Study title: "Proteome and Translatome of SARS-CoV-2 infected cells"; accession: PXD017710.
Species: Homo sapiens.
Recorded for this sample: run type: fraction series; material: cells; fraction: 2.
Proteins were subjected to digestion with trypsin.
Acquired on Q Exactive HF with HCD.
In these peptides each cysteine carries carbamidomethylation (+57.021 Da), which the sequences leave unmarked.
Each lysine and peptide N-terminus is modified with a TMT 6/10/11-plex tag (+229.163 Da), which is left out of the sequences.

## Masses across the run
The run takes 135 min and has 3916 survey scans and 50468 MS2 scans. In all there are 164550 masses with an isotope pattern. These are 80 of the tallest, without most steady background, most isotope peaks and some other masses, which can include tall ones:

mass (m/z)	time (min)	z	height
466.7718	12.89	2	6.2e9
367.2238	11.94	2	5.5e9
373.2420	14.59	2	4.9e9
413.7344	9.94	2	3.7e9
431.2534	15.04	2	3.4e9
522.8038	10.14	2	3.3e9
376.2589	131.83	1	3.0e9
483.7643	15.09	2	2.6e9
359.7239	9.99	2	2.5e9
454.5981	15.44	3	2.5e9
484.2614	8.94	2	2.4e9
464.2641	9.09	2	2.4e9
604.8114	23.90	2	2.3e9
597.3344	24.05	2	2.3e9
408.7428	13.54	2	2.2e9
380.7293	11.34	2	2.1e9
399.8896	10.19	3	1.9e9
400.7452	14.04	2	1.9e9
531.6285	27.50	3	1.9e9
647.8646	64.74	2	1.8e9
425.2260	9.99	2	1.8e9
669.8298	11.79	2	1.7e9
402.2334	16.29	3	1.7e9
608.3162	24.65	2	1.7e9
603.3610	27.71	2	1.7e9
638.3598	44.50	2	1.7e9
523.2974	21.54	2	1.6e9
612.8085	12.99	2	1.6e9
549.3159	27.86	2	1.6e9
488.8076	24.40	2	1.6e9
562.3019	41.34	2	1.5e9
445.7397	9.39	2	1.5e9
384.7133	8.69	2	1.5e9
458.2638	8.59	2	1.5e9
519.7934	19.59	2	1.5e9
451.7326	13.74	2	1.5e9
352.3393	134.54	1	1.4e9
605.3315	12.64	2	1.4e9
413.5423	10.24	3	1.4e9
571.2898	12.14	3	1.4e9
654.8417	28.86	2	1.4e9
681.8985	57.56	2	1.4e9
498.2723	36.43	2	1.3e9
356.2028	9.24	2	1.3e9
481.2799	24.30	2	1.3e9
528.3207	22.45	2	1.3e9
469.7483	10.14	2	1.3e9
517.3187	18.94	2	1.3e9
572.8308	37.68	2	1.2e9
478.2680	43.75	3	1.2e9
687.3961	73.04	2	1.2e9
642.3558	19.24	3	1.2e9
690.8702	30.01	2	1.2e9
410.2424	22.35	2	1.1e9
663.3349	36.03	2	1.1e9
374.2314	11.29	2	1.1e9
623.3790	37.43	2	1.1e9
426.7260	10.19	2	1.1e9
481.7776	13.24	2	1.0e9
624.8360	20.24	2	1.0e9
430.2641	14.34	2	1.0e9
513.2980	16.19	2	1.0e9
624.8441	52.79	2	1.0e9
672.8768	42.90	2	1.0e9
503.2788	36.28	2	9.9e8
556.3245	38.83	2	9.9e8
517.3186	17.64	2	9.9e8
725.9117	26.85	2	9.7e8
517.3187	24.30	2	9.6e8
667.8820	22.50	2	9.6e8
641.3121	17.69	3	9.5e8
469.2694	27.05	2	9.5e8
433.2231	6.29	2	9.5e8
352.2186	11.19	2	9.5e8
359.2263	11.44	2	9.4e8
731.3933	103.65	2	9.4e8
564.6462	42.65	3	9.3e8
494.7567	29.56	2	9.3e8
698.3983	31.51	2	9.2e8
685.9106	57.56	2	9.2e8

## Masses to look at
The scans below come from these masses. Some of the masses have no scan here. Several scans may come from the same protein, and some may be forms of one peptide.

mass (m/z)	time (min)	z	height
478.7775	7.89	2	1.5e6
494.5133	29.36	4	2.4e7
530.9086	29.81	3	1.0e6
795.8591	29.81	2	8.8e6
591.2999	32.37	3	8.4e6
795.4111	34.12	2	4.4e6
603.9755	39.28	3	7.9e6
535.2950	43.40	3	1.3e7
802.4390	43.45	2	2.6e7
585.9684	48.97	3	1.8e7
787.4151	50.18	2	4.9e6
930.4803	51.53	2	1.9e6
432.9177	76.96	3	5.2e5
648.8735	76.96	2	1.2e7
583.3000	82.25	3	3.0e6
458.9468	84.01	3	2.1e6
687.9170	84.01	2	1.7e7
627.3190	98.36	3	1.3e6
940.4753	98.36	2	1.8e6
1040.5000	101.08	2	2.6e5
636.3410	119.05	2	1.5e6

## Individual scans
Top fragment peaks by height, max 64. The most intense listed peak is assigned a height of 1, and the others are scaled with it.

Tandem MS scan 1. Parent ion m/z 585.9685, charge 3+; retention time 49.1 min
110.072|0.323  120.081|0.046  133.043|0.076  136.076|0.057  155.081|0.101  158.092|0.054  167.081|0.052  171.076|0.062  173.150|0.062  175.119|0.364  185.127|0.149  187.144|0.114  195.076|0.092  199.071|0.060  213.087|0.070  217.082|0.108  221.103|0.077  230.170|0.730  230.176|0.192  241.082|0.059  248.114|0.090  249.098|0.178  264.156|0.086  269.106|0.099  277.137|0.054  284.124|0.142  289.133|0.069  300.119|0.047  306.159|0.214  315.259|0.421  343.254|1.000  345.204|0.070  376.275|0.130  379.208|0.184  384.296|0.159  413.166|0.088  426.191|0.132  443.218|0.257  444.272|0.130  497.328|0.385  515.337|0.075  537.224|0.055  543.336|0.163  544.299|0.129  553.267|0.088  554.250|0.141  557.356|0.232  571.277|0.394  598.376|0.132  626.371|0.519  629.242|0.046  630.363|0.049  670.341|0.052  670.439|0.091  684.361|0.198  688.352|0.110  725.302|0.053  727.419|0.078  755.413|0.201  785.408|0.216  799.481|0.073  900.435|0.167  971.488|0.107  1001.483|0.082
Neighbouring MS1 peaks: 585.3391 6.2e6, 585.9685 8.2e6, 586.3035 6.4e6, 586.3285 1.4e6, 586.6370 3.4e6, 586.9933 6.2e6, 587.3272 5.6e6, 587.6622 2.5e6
Marked peaks: y1 at 175.12, y2 at 306.16, y3 at 443.22, y4 at 571.28, y5 at 684.36, y6 at 785.41, y7 at 900.44, y8 at 1001.48, b1 at 343.25, b3 at 497.33, b4 at 626.37, b5 at 755.41, b7 at 971.49, y1-NH3 at 158.09, y2-NH3 at 289.13, y3-NH3 at 426.19, y4-H2O at 553.27, y4-NH3 at 554.25, a1 at 315.26, a4 at 598.38, a5 at 727.42, int(PG) at 155.08, int(TD-H2O) at 199.07, int(TD) at 217.08, int(HM) at 269.11, int(PGE) at 284.12, int(IQH) at 379.21, int(PGEE) at 413.17, int(PGEETD) at 629.24, Imm-H at 110.07, tag ion at 230.17
Proposed sequence: IPGEETDTIQHMR, near certain, 99%
From: Carnitine O-palmitoyltransferase 1, liver isoform (CPT1A, P50416)

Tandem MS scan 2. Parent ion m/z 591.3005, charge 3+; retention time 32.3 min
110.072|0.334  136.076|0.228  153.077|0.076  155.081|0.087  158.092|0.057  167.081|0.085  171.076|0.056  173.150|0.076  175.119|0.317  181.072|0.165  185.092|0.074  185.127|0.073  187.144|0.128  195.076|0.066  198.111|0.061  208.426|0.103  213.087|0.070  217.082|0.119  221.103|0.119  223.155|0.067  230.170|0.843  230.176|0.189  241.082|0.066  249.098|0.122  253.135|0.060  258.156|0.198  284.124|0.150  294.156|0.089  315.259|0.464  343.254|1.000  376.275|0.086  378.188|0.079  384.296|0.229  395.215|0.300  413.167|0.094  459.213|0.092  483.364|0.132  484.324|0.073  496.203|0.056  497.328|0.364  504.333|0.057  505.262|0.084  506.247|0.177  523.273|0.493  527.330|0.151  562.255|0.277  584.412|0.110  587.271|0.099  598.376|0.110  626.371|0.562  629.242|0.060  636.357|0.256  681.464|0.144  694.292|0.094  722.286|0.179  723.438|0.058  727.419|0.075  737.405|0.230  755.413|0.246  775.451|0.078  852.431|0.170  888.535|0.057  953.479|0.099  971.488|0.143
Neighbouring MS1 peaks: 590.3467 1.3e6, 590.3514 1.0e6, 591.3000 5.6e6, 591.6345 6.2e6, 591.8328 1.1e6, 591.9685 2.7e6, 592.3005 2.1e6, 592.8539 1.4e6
Against scan 1, the neutral mass is about 16.00 Da heavier. Recurring here: scan 1's b1, b3, b4, b5, b7 and y1. Moved by the same mass: scan 1's y3 to 459.21, y4 to 587.27.
Marked peaks: y1 at 175.12, y3 at 459.21, y4 at 587.27, b1 at 343.25, b3 at 497.33, b4 at 626.37, b5 at 755.41, b7 at 971.49, y1-NH3 at 158.09, y2-CH4SO at 258.16, y3-CH4SO at 395.22, y4-CH4SO at 523.27, y5-CH4SO at 636.36, y7-CH4SO at 852.43, b5-H2O at 737.41, b7-H2O at 953.48, a1 at 315.26, a4 at 598.38, a5 at 727.42, int(PGE) at 284.12, int(PGEE) at 413.17, int(PGEETD) at 629.24, Imm-H at 110.07, tag ion at 230.17
Proposed sequence: IPGEETDTIQHM[+15.9949]R, near certain, 99%
From: Carnitine O-palmitoyltransferase 1, liver isoform (CPT1A, P50416)

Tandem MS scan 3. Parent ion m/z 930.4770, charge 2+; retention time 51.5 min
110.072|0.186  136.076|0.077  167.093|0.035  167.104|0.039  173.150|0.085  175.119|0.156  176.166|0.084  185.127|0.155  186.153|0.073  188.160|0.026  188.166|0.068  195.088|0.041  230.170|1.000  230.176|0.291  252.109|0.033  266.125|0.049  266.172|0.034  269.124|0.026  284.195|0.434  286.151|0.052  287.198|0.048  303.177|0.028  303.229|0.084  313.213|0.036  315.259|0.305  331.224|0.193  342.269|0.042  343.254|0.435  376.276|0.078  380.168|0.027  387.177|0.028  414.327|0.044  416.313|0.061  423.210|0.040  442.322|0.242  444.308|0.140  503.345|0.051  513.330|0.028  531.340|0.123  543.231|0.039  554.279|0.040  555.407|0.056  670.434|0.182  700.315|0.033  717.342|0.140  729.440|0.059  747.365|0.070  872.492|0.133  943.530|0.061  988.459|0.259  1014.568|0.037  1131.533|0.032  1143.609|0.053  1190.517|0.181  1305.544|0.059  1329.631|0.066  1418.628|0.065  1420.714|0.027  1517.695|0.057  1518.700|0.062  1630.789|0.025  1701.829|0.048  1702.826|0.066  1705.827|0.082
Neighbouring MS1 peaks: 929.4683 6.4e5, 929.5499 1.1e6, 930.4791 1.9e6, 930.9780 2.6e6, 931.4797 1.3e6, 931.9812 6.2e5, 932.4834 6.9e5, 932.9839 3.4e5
Marked peaks: y1 at 175.12, y2 at 303.18, y5 at 554.28, y6 at 717.34, y9 at 988.46, y11 at 1190.52, y12 at 1305.54, y13 at 1418.63, y14 at 1517.70, b1 at 343.25, b2 at 442.32, b3 at 555.41, b4 at 670.43, b6 at 872.49, b7 at 943.53, b8 at 1014.57, b9 at 1143.61, b12 at 1420.71, y2-NH3 at 286.15, y3-NH3 at 423.21, y6-NH3 at 700.32, a1 at 315.26, a2 at 414.33, int(GH-CO) at 167.09, int(GH) at 195.09, int(GGH) at 252.11, int(HQ) at 266.13, int(GGHQ) at 380.17, Imm-H at 110.07, Imm-Y at 136.08, tag ion at 230.17, y14 isotope at 1518.70
Proposed sequence: IVLDSDAAEYGGHQR, near certain, 99%
From: 1,4-alpha-glucan-branching enzyme (GBE1, Q04446)

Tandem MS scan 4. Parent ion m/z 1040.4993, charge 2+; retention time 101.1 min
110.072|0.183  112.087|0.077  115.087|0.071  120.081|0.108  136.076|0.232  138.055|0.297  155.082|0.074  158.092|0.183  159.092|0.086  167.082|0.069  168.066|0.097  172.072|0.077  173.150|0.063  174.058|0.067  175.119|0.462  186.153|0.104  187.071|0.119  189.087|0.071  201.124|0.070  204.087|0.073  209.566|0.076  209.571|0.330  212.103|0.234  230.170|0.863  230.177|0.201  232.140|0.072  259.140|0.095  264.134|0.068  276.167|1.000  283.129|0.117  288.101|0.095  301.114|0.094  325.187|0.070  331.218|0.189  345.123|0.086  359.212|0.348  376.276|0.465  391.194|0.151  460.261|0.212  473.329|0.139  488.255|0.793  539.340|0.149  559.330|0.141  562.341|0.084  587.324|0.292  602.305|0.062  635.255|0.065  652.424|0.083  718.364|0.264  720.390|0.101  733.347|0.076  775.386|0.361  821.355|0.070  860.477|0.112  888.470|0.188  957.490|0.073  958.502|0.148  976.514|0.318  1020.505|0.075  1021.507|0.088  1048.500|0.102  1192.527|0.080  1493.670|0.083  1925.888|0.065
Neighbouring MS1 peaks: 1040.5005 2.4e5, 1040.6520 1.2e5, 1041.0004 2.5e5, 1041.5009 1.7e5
Marked peaks: y1 at 175.12, y2 at 276.17, y3 at 391.19, y6 at 733.35, y10 at 1192.53, y13 at 1493.67, b1 at 359.21, b2 at 488.26, b3 at 587.32, b4 at 718.36, b5 at 775.39, b6 at 888.47, b7 at 1048.50, y1-NH3 at 158.09, y2-NH3 at 259.14, a1 at 331.22, a2 at 460.26, a3 at 559.33, a6 at 860.48, a7 at 1020.51, int(GE) at 187.07, Imm-R-NH3 at 112.09, tag ion at 230.17, a7 isotope at 1021.51
Proposed sequence: EEVMGLCIGELNDDTR, near certain, 99%
From: Lys-63-specific deubiquitinase BRCC36 (BRCC3, P46736)

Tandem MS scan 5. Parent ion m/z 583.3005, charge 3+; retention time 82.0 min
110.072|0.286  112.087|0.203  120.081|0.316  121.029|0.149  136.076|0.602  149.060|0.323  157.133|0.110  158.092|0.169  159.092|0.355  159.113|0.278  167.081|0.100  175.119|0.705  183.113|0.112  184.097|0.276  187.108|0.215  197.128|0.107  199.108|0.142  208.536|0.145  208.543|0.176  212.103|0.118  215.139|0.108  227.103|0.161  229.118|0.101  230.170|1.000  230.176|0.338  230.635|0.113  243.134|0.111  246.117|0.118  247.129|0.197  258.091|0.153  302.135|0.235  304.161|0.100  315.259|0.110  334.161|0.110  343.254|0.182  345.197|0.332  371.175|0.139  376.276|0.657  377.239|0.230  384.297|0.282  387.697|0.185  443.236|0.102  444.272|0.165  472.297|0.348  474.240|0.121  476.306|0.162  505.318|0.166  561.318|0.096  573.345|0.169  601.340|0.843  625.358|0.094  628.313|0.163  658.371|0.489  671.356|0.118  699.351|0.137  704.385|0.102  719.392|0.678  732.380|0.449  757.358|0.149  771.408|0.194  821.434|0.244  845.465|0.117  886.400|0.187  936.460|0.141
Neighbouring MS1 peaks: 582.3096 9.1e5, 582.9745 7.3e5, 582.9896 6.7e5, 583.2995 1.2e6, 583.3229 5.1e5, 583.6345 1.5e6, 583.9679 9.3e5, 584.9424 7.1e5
Marked peaks: y1 at 175.12, y2 at 304.16, y3^2 at 230.64, y6^2 at 387.70, b1 at 343.25, b2 at 472.30, b3 at 601.34, b4 at 732.38, b5 at 845.47, y1-NH3 at 158.09, y3-NH3 at 443.24, y6-NH3 at 757.36, y7-NH3 at 886.40, a1 at 315.26, a3 at 573.35, a4 at 704.39, Imm-R-NH3 at 112.09, tag ion at 230.17
Proposed sequence: IEEMLENAERER, near certain, 99%
From: Double-strand break repair protein MRE11 (MRE11, P49959)

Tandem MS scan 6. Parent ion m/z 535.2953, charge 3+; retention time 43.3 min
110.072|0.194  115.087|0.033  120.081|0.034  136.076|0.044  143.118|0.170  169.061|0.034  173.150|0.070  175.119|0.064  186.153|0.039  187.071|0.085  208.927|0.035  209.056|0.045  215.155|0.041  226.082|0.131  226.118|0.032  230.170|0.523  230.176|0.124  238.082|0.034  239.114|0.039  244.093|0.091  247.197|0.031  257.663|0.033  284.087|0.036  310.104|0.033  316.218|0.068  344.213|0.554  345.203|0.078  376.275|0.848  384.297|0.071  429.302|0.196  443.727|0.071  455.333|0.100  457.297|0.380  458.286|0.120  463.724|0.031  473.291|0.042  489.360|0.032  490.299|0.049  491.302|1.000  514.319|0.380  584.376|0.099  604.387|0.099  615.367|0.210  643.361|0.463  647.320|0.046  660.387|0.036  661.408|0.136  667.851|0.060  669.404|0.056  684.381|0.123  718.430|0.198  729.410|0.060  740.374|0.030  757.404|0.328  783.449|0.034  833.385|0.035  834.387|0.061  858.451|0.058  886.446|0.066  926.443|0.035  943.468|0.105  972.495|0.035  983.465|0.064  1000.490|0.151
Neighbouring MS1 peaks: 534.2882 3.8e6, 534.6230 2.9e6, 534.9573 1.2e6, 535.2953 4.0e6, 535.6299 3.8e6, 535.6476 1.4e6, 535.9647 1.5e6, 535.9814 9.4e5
Marked peaks: y1 at 376.28, y2 at 491.30, y3 at 604.39, y4 at 661.41, y5 at 718.43, b1 at 344.21, b2 at 457.30, b3 at 514.32, b4 at 643.36, b5 at 757.40, b6 at 886.45, b7 at 943.47, b8 at 1000.49, y2-H2O at 473.29, b5-NH3 at 740.37, b7-NH3 at 926.44, b8-NH3 at 983.47, a1 at 316.22, a2 at 429.30, a4 at 615.37, a5 at 729.41, a6 at 858.45, a8 at 972.50, int(GE-H2O) at 169.06, int(GE) at 187.07, int(EN-H2O) at 226.08, int(EN) at 244.09, tag ion at 230.17
Proposed sequence: NIGENEGGIDK, near certain, 99%
From: 1,4-alpha-glucan-branching enzyme (GBE1, Q04446)

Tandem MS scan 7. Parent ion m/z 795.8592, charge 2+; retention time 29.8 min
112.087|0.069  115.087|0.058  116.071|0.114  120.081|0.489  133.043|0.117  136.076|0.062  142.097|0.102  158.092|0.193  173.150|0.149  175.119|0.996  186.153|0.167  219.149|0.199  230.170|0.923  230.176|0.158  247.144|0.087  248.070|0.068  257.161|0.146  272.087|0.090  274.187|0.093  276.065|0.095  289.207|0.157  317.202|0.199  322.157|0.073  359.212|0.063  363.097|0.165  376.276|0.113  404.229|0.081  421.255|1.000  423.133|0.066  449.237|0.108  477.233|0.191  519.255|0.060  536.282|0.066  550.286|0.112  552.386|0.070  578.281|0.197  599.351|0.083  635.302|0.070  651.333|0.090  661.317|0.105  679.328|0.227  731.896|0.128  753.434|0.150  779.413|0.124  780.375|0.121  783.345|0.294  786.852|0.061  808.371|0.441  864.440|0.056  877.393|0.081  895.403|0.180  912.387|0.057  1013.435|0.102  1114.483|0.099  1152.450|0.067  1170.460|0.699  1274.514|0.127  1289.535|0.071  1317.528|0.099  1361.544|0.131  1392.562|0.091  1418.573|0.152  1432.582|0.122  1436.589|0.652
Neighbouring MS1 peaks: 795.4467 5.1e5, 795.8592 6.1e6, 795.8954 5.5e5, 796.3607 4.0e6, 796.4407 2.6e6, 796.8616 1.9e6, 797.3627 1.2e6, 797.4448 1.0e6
Marked peaks: y1 at 175.12, y2 at 274.19, y3 at 421.26, y4 at 536.28, y6 at 783.35, y7 at 912.39, y8 at 1013.44, y9 at 1114.48, y10 at 1274.51, b1 at 317.20, b2 at 477.23, b3 at 578.28, b4 at 679.33, b5 at 808.37, b6 at 895.40, b8 at 1170.46, b9 at 1317.53, y1-NH3 at 158.09, y2-NH3 at 257.16, y3-NH3 at 404.23, y4-NH3 at 519.26, b4-H2O at 661.32, b6-H2O at 877.39, b8-H2O at 1152.45, a1 at 289.21, a2 at 449.24, a3 at 550.29, a4 at 651.33, a5 at 780.38, a9 at 1289.54, prec-H2O^2 at 786.85, int(FV-CO) at 219.15, int(FV) at 247.14, int(SC) at 248.07, int(CD) at 276.07, int(SCD) at 363.10, int(CDF) at 423.13, Imm-R-NH3 at 112.09, Imm-F at 120.08, Imm-C(cam) at 133.04, tag ion at 230.17
Proposed sequence: SCTTESCDFVR, near certain, 99%
From: Carnitine O-palmitoyltransferase 1, liver isoform (CPT1A, P50416)

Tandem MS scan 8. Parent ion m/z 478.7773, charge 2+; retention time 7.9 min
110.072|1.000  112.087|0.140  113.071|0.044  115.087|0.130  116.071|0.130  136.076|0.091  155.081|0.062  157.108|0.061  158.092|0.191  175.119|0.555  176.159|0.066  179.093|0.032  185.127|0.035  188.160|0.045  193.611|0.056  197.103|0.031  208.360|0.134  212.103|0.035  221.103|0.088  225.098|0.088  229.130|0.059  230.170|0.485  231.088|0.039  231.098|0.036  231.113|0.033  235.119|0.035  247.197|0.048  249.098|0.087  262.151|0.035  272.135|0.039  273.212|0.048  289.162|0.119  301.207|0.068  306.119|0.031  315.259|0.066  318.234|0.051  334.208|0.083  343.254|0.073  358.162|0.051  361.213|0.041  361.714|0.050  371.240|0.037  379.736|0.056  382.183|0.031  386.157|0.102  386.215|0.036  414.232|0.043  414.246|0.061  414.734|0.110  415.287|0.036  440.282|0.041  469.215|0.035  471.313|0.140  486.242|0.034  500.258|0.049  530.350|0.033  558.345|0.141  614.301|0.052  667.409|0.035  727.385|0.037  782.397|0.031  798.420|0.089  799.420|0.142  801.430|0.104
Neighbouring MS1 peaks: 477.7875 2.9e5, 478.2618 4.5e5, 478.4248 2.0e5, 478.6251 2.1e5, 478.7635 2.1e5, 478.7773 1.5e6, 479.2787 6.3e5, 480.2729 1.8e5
Marked peaks: y1 at 175.12, y2 at 262.15, y4 at 486.24, y6 at 614.30, b1 at 343.25, b3 at 471.31, y1-H2O at 157.11, y1-NH3 at 158.09, y4-NH3 at 469.22, a1 at 315.26, Imm-H at 110.07, Imm-R-NH3 at 112.09, tag ion at 230.17
Proposed sequence: LGAHSSR, long shot, 35%
From: Uncharacterized protein encoded by LINC01547 (LINC01547, P58512), if the peptide is right

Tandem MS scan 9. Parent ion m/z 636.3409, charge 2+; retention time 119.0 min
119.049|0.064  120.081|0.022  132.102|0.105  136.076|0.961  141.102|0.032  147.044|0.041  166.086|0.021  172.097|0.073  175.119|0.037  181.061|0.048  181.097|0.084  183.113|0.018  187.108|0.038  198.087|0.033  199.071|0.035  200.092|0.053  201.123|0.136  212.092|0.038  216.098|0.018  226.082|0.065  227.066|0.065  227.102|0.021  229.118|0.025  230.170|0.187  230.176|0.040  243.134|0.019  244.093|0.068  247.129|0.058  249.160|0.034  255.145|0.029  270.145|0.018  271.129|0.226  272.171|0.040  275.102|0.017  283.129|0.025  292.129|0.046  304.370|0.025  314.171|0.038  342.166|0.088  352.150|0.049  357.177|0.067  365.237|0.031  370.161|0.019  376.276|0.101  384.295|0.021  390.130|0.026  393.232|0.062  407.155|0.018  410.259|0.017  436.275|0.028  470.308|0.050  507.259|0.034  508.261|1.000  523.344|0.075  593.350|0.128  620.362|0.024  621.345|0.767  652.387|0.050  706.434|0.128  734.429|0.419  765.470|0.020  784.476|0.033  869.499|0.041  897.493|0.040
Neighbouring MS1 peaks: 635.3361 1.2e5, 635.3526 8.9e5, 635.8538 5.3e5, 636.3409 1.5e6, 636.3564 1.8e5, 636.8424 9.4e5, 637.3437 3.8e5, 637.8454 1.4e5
Marked peaks: y1 at 132.10, y2 at 247.13, b1 at 393.23, b2 at 508.26, b3 at 621.35, b4 at 734.43, b5 at 897.49, y2-H2O at 229.12, y3-H2O at 357.18, a1 at 365.24, a3 at 593.35, a4 at 706.43, a5 at 869.50, int(QD-CO) at 216.10, int(QD) at 244.09, int(YQ) at 292.13, int(YQD) at 407.16, Imm-Y at 136.08, tag ion at 230.17
Proposed sequence: YDLLYQDI, near certain, 99%
From: Thioredoxin-like protein 4B (TXNL4B, Q9NX01)

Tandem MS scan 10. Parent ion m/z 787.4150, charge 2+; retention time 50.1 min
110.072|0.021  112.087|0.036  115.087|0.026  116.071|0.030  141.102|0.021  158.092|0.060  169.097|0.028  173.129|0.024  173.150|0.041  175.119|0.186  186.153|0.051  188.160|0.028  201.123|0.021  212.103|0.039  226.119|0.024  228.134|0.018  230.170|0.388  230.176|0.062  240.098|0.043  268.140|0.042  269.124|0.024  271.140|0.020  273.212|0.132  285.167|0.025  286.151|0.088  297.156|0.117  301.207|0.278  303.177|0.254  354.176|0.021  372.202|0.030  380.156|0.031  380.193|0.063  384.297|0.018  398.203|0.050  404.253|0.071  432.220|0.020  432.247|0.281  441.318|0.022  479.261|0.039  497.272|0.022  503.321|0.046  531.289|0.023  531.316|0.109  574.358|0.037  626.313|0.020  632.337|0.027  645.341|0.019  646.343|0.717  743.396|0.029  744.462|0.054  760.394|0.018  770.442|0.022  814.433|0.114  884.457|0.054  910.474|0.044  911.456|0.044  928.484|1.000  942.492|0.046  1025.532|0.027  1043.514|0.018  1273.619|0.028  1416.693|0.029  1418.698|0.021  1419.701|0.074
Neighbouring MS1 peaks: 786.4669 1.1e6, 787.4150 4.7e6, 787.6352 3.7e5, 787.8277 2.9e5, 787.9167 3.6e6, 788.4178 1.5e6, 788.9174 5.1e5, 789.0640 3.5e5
Marked peaks: y1 at 175.12, y2 at 303.18, y3 at 432.22, y4 at 531.29, y5 at 632.34, y6 at 760.39, y8 at 928.48, y9 at 1043.51, y11 at 1273.62, b1 at 301.21, b2 at 432.25, b3 at 531.32, b4 at 646.34, b5 at 743.40, b6 at 814.43, b7 at 942.49, y1-NH3 at 158.09, y2-H2O at 285.17, y2-NH3 at 286.15, y8-H2O at 910.47, y8-NH3 at 911.46, b8-H2O at 1025.53, a1 at 273.21, a2 at 404.25, a3 at 503.32, int(PA-CO) at 141.10, int(PA) at 169.10, int(TV-CO) at 173.13, int(TV) at 201.12, int(PAQ) at 297.16, int(PAQT) at 398.20, int(PAQTV) at 497.27, int(PAQTVE) at 626.31, Imm-R-NH3 at 112.09, tag ion at 230.17
Proposed sequence: AMVDPAQTVEQR, near certain, 99%
From: Carnitine O-palmitoyltransferase 1, liver isoform (CPT1A, P50416)

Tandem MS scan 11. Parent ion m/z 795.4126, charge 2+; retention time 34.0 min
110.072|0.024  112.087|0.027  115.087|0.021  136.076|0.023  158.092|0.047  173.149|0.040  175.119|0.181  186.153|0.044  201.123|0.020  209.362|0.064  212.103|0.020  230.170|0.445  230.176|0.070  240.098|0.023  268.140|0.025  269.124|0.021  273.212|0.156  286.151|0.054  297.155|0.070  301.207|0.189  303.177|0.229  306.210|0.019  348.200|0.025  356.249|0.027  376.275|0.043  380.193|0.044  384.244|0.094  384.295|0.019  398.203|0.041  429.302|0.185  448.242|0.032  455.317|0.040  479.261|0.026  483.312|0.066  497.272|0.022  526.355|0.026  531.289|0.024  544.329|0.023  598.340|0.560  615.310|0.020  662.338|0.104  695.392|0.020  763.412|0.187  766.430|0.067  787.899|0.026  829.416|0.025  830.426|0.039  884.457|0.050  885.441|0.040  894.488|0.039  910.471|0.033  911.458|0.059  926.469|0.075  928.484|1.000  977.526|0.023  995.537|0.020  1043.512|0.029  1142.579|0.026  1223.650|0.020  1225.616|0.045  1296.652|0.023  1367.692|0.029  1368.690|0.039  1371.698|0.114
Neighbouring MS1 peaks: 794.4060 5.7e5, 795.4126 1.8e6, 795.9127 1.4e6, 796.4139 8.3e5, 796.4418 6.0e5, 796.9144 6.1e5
Relative to scan 10, the neutral mass is about 16.00 Da heavier. Recurring here: that scan's b1, y1, y2, y4, y8 and y9. Shifted by that mass: scan 10's b2 to 448.24, b4 to 662.34, b6 to 830.43.
Marked peaks: y1 at 175.12, y2 at 303.18, y4 at 531.29, y8 at 928.48, y9 at 1043.51, y10 at 1142.58, b1 at 301.21, b2 at 448.24, b4 at 662.34, b6 at 830.43, y1-NH3 at 158.09, y2-NH3 at 286.15, y5-NH3 at 615.31, y8-H2O at 910.47, y8-NH3 at 911.46, y11-CH4SO at 1225.62, b2-CH4SO at 384.24, b3-CH4SO at 483.31, b4-CH4SO at 598.34, b5-CH4SO at 695.39, b6-CH4SO at 766.43, b7-CH4SO at 894.49, b8-CH4SO at 995.54, b10-CH4SO at 1223.65, a1 at 273.21, prec-CH4SO^2 at 763.41, int(TV) at 201.12, int(PAQ) at 297.16, int(PAQT) at 398.20, int(PAQTV) at 497.27, Imm-R-NH3 at 112.09, tag ion at 230.17
Proposed sequence: AM[+15.9949]VDPAQTVEQR, near certain, 99%
From: Carnitine O-palmitoyltransferase 1, liver isoform (CPT1A, P50416)

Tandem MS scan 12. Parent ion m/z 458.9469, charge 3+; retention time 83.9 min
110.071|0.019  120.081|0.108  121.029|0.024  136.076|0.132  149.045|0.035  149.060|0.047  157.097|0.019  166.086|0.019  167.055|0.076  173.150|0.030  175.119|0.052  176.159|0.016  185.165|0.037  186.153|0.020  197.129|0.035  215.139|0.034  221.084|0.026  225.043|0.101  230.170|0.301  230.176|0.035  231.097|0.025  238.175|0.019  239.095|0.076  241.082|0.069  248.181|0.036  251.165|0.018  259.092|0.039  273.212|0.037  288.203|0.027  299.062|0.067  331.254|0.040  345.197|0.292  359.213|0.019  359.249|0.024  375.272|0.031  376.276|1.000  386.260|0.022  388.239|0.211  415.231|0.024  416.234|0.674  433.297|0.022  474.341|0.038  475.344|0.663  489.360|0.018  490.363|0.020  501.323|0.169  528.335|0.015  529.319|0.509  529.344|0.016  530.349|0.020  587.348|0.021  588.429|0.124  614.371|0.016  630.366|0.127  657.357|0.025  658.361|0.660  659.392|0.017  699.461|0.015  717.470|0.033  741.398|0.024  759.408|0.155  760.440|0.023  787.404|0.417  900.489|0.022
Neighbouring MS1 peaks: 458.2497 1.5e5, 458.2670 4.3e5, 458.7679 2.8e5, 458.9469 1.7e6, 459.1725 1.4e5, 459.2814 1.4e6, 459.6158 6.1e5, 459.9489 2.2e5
Marked peaks: y1 at 376.28, y2 at 475.34, y2^2 at 238.18, y3 at 588.43, y4 at 717.47, b1 at 345.20, b2 at 416.23, b3 at 529.32, b4 at 658.36, b5 at 787.40, b6 at 900.49, y1-NH3 at 359.25, y4-H2O at 699.46, a2 at 388.24, a3 at 501.32, a4 at 630.37, a5 at 759.41, int(EE-CO) at 231.10, int(EE-H2O) at 241.08, int(EE) at 259.09, tag ion at 230.17
Proposed sequence: DAIEELVK, near certain, 99%
From: Double-strand break repair protein MRE11 (MRE11, P49959)

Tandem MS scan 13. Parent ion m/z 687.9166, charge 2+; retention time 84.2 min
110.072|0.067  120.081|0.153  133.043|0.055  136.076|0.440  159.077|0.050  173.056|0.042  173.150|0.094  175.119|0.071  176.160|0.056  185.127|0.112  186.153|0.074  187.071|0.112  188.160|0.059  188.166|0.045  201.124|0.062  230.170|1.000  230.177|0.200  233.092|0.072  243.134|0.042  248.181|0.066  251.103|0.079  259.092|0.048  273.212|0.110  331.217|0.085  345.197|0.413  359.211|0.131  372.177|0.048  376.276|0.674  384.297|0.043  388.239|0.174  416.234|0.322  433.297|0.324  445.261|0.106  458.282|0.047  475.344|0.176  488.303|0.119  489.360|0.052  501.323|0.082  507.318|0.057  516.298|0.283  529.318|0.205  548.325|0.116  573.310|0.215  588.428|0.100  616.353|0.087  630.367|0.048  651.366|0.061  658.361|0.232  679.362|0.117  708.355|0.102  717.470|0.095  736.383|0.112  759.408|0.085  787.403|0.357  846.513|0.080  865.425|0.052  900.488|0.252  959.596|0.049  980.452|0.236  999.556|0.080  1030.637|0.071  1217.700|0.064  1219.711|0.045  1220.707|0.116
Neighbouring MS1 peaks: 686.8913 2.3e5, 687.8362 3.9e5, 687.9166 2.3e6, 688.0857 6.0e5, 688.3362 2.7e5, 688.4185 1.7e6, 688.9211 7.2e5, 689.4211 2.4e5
The same neutral mass as scan 12, at another charge and at about the same time. Recurring here: scan 12's b3, b4, b5, b6, y1, y2, y3 and y4.
Marked peaks: y1 at 376.28, y2 at 475.34, y3 at 588.43, y4 at 717.47, y5 at 846.51, y6 at 959.60, y7 at 1030.64, b1 at 345.20, b2 at 416.23, b3 at 529.32, b4 at 658.36, b5 at 787.40, b6 at 900.49, b7 at 999.56, a2 at 388.24, a3 at 501.32, a4 at 630.37, a5 at 759.41, int(IEE) at 372.18, tag ion at 230.17
Proposed sequence: DAIEELVK, near certain, 99%
From: Double-strand break repair protein MRE11 (MRE11, P49959)

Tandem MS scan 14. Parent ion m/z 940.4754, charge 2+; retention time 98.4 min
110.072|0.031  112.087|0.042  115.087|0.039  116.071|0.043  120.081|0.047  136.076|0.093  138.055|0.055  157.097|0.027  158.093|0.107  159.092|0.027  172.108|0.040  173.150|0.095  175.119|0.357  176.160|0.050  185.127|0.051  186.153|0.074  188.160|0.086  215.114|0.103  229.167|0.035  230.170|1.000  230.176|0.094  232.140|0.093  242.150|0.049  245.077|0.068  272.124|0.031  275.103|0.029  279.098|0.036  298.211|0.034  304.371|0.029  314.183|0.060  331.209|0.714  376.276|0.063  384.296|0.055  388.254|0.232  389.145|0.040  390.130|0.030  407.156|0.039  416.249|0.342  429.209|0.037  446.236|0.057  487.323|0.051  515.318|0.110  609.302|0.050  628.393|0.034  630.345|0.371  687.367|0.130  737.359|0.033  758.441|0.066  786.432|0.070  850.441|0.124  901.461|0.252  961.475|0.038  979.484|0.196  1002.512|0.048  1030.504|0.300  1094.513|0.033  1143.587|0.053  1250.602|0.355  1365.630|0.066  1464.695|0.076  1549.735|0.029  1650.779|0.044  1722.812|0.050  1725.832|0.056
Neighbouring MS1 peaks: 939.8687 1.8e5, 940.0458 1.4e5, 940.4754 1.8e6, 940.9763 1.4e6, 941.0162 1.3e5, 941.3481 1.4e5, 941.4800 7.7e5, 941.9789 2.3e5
Marked peaks: y1 at 175.12, y2 at 232.14, y3 at 331.21, y4 at 446.24, y5 at 609.30, y6 at 737.36, y7 at 850.44, y8 at 979.48, y9 at 1094.51, y11 at 1250.60, y12 at 1365.63, y13 at 1464.70, b1 at 416.25, b2 at 515.32, b3 at 630.35, b4 at 687.37, b5 at 786.43, b6 at 901.46, b7 at 1030.50, b8 at 1143.59, b11 at 1549.74, y1-NH3 at 158.09, y2-NH3 at 215.11, y3-NH3 at 314.18, y4-NH3 at 429.21, y8-H2O at 961.48, a1 at 388.25, a2 at 487.32, a5 at 758.44, a7 at 1002.51, int(GV) at 157.10, int(IQ) at 242.15, int(DE) at 245.08, int(VDG) at 272.12, int(YD) at 279.10, int(QYD) at 407.16, Imm-R-NH3 at 112.09, Imm-Y at 136.08, Imm-W at 159.09, tag ion at 230.17
Proposed sequence: WVDGVDEIQYDVGR, near certain, 99%
From: Isoform A of Syntaxin-16 (STX16, O14662-2) (or a close relative)

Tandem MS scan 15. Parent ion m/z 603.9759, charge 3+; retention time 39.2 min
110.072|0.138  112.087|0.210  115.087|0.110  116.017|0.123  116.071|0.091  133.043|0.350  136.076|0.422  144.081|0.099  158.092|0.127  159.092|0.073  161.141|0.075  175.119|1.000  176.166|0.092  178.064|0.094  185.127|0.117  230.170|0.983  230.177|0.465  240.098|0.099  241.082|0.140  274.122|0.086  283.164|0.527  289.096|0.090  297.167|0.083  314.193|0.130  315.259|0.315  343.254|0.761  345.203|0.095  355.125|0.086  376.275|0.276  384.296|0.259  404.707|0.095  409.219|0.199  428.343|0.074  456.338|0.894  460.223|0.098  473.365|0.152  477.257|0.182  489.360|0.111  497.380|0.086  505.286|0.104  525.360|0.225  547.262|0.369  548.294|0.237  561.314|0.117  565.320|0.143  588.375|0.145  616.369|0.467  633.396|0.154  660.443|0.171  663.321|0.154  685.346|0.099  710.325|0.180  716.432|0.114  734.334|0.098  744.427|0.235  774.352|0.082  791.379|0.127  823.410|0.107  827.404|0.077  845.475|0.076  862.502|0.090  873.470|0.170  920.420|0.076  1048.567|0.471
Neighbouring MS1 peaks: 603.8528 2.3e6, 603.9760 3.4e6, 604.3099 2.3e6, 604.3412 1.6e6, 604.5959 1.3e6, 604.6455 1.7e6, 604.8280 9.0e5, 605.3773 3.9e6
Marked peaks: y1 at 175.12, y4 at 565.32, y4^2 at 283.16, y6^2 at 404.71, y11^2 at 734.33, b1 at 343.25, b2 at 456.34, b3 at 616.37, b4 at 744.43, b5 at 873.47, y1-NH3 at 158.09, y2-NH3 at 314.19, y3-NH3 at 477.26, y4-NH3 at 548.29, y5-NH3 at 663.32, y6-NH3 at 791.38, y7-NH3 at 920.42, y7-H2O^2 at 460.22, a1 at 315.26, a2 at 428.34, a3 at 588.38, a4 at 716.43, a5 at 845.48, int(LC) at 274.12, int(CQ) at 289.10, Imm-R-NH3 at 112.09, Imm-C(cam) at 133.04, Imm-Y at 136.08, tag ion at 230.17
Proposed sequence: ILCQEEQDAYRR, near certain, 99%
From: Lys-63-specific deubiquitinase BRCC36 (BRCC3, P46736)

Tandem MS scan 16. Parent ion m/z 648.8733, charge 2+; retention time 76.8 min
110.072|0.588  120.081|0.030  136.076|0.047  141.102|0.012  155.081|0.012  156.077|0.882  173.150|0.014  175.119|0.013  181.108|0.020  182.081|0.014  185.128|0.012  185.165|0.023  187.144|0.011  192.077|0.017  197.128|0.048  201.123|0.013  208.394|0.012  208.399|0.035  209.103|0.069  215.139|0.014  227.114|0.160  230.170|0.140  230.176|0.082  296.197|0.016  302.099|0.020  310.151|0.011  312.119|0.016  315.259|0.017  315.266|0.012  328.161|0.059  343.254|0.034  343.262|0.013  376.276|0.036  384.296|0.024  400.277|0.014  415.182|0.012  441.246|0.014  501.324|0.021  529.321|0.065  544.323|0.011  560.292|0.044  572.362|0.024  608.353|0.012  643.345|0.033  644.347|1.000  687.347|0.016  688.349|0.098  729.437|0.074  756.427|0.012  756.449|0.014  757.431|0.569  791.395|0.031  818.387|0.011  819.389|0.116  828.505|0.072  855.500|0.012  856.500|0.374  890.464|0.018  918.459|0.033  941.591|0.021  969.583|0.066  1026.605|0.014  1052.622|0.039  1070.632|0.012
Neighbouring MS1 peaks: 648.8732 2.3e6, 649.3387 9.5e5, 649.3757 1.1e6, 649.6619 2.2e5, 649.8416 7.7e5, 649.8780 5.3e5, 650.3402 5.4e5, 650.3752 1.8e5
Marked peaks: y1 at 156.08, y2 at 227.11, y3 at 328.16, y4 at 441.25, b1 at 343.25, b2 at 400.28, b3 at 529.32, b4 at 644.35, b5 at 757.43, b6 at 856.50, b7 at 969.58, b8 at 1070.63, y2-H2O at 209.10, y3-H2O at 310.15, b8-H2O at 1052.62, a1 at 315.26, a3 at 501.32, a5 at 729.44, a6 at 828.51, a7 at 941.59, int(IT-CO) at 187.14, int(IT-H2O) at 197.13, int(IT) at 215.14, int(GED) at 302.10, int(GEDI) at 415.18, Imm-H at 110.07, tag ion at 230.17
Proposed sequence: LGEDIVITAH, near certain, 99%
From: Acyl-coenzyme A thioesterase 13 (ACOT13, Q9NPJ3)

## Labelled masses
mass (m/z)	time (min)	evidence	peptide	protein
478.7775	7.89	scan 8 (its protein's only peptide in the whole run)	LGAHSSR (only a guess)	LINC01547, if the peptide is right (rests on one peptide)
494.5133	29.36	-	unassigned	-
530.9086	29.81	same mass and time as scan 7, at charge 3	SCTTESCDFVR	CPT1A
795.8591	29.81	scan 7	SCTTESCDFVR	CPT1A
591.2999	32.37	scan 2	IPGEETDTIQHM[+15.9949]R	CPT1A
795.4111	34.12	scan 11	AM[+15.9949]VDPAQTVEQR	CPT1A
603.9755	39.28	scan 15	ILCQEEQDAYRR	BRCC3
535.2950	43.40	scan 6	NIGENEGGIDK	GBE1
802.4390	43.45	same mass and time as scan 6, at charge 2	NIGENEGGIDK	GBE1
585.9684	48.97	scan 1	IPGEETDTIQHMR	CPT1A
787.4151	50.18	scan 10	AMVDPAQTVEQR	CPT1A
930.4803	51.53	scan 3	IVLDSDAAEYGGHQR	GBE1
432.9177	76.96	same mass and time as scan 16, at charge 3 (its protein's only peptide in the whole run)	LGEDIVITAH	ACOT13 (rests on one peptide)
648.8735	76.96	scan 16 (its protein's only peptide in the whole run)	LGEDIVITAH	ACOT13 (rests on one peptide)
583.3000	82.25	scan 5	IEEMLENAERER	MRE11
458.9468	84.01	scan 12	DAIEELVK	MRE11
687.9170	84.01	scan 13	DAIEELVK	MRE11
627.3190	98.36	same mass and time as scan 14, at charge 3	WVDGVDEIQYDVGR	STX16 (or a close relative)
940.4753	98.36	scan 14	WVDGVDEIQYDVGR	STX16 (or a close relative)
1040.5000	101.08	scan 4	EEVMGLCIGELNDDTR	BRCC3
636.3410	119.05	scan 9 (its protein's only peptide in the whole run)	YDLLYQDI	TXNL4B (rests on one peptide)

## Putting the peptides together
- Scans 1, 2, 7, 10 and 11: 3 peptides of Carnitine O-palmitoyltransferase 1, liver isoform (CPT1A, P50416). These scans cover residues 317-329 and 607-629 of its 773 residues.
- Scans 3 and 6: 2 peptides of 1,4-alpha-glucan-branching enzyme (GBE1, Q04446). These scans cover residues 58-68 and 648-662 of its 702 residues.
- Scans 4 and 15: 2 peptides of Lys-63-specific deubiquitinase BRCC36 (BRCC3, P46736). These scans cover residues 32-47 and 238-249 of its 316 residues.
- Scans 5, 12 and 13: 2 peptides of Double-strand break repair protein MRE11 (MRE11, P49959). These scans cover residues 340-351 and 468-475 of its 708 residues.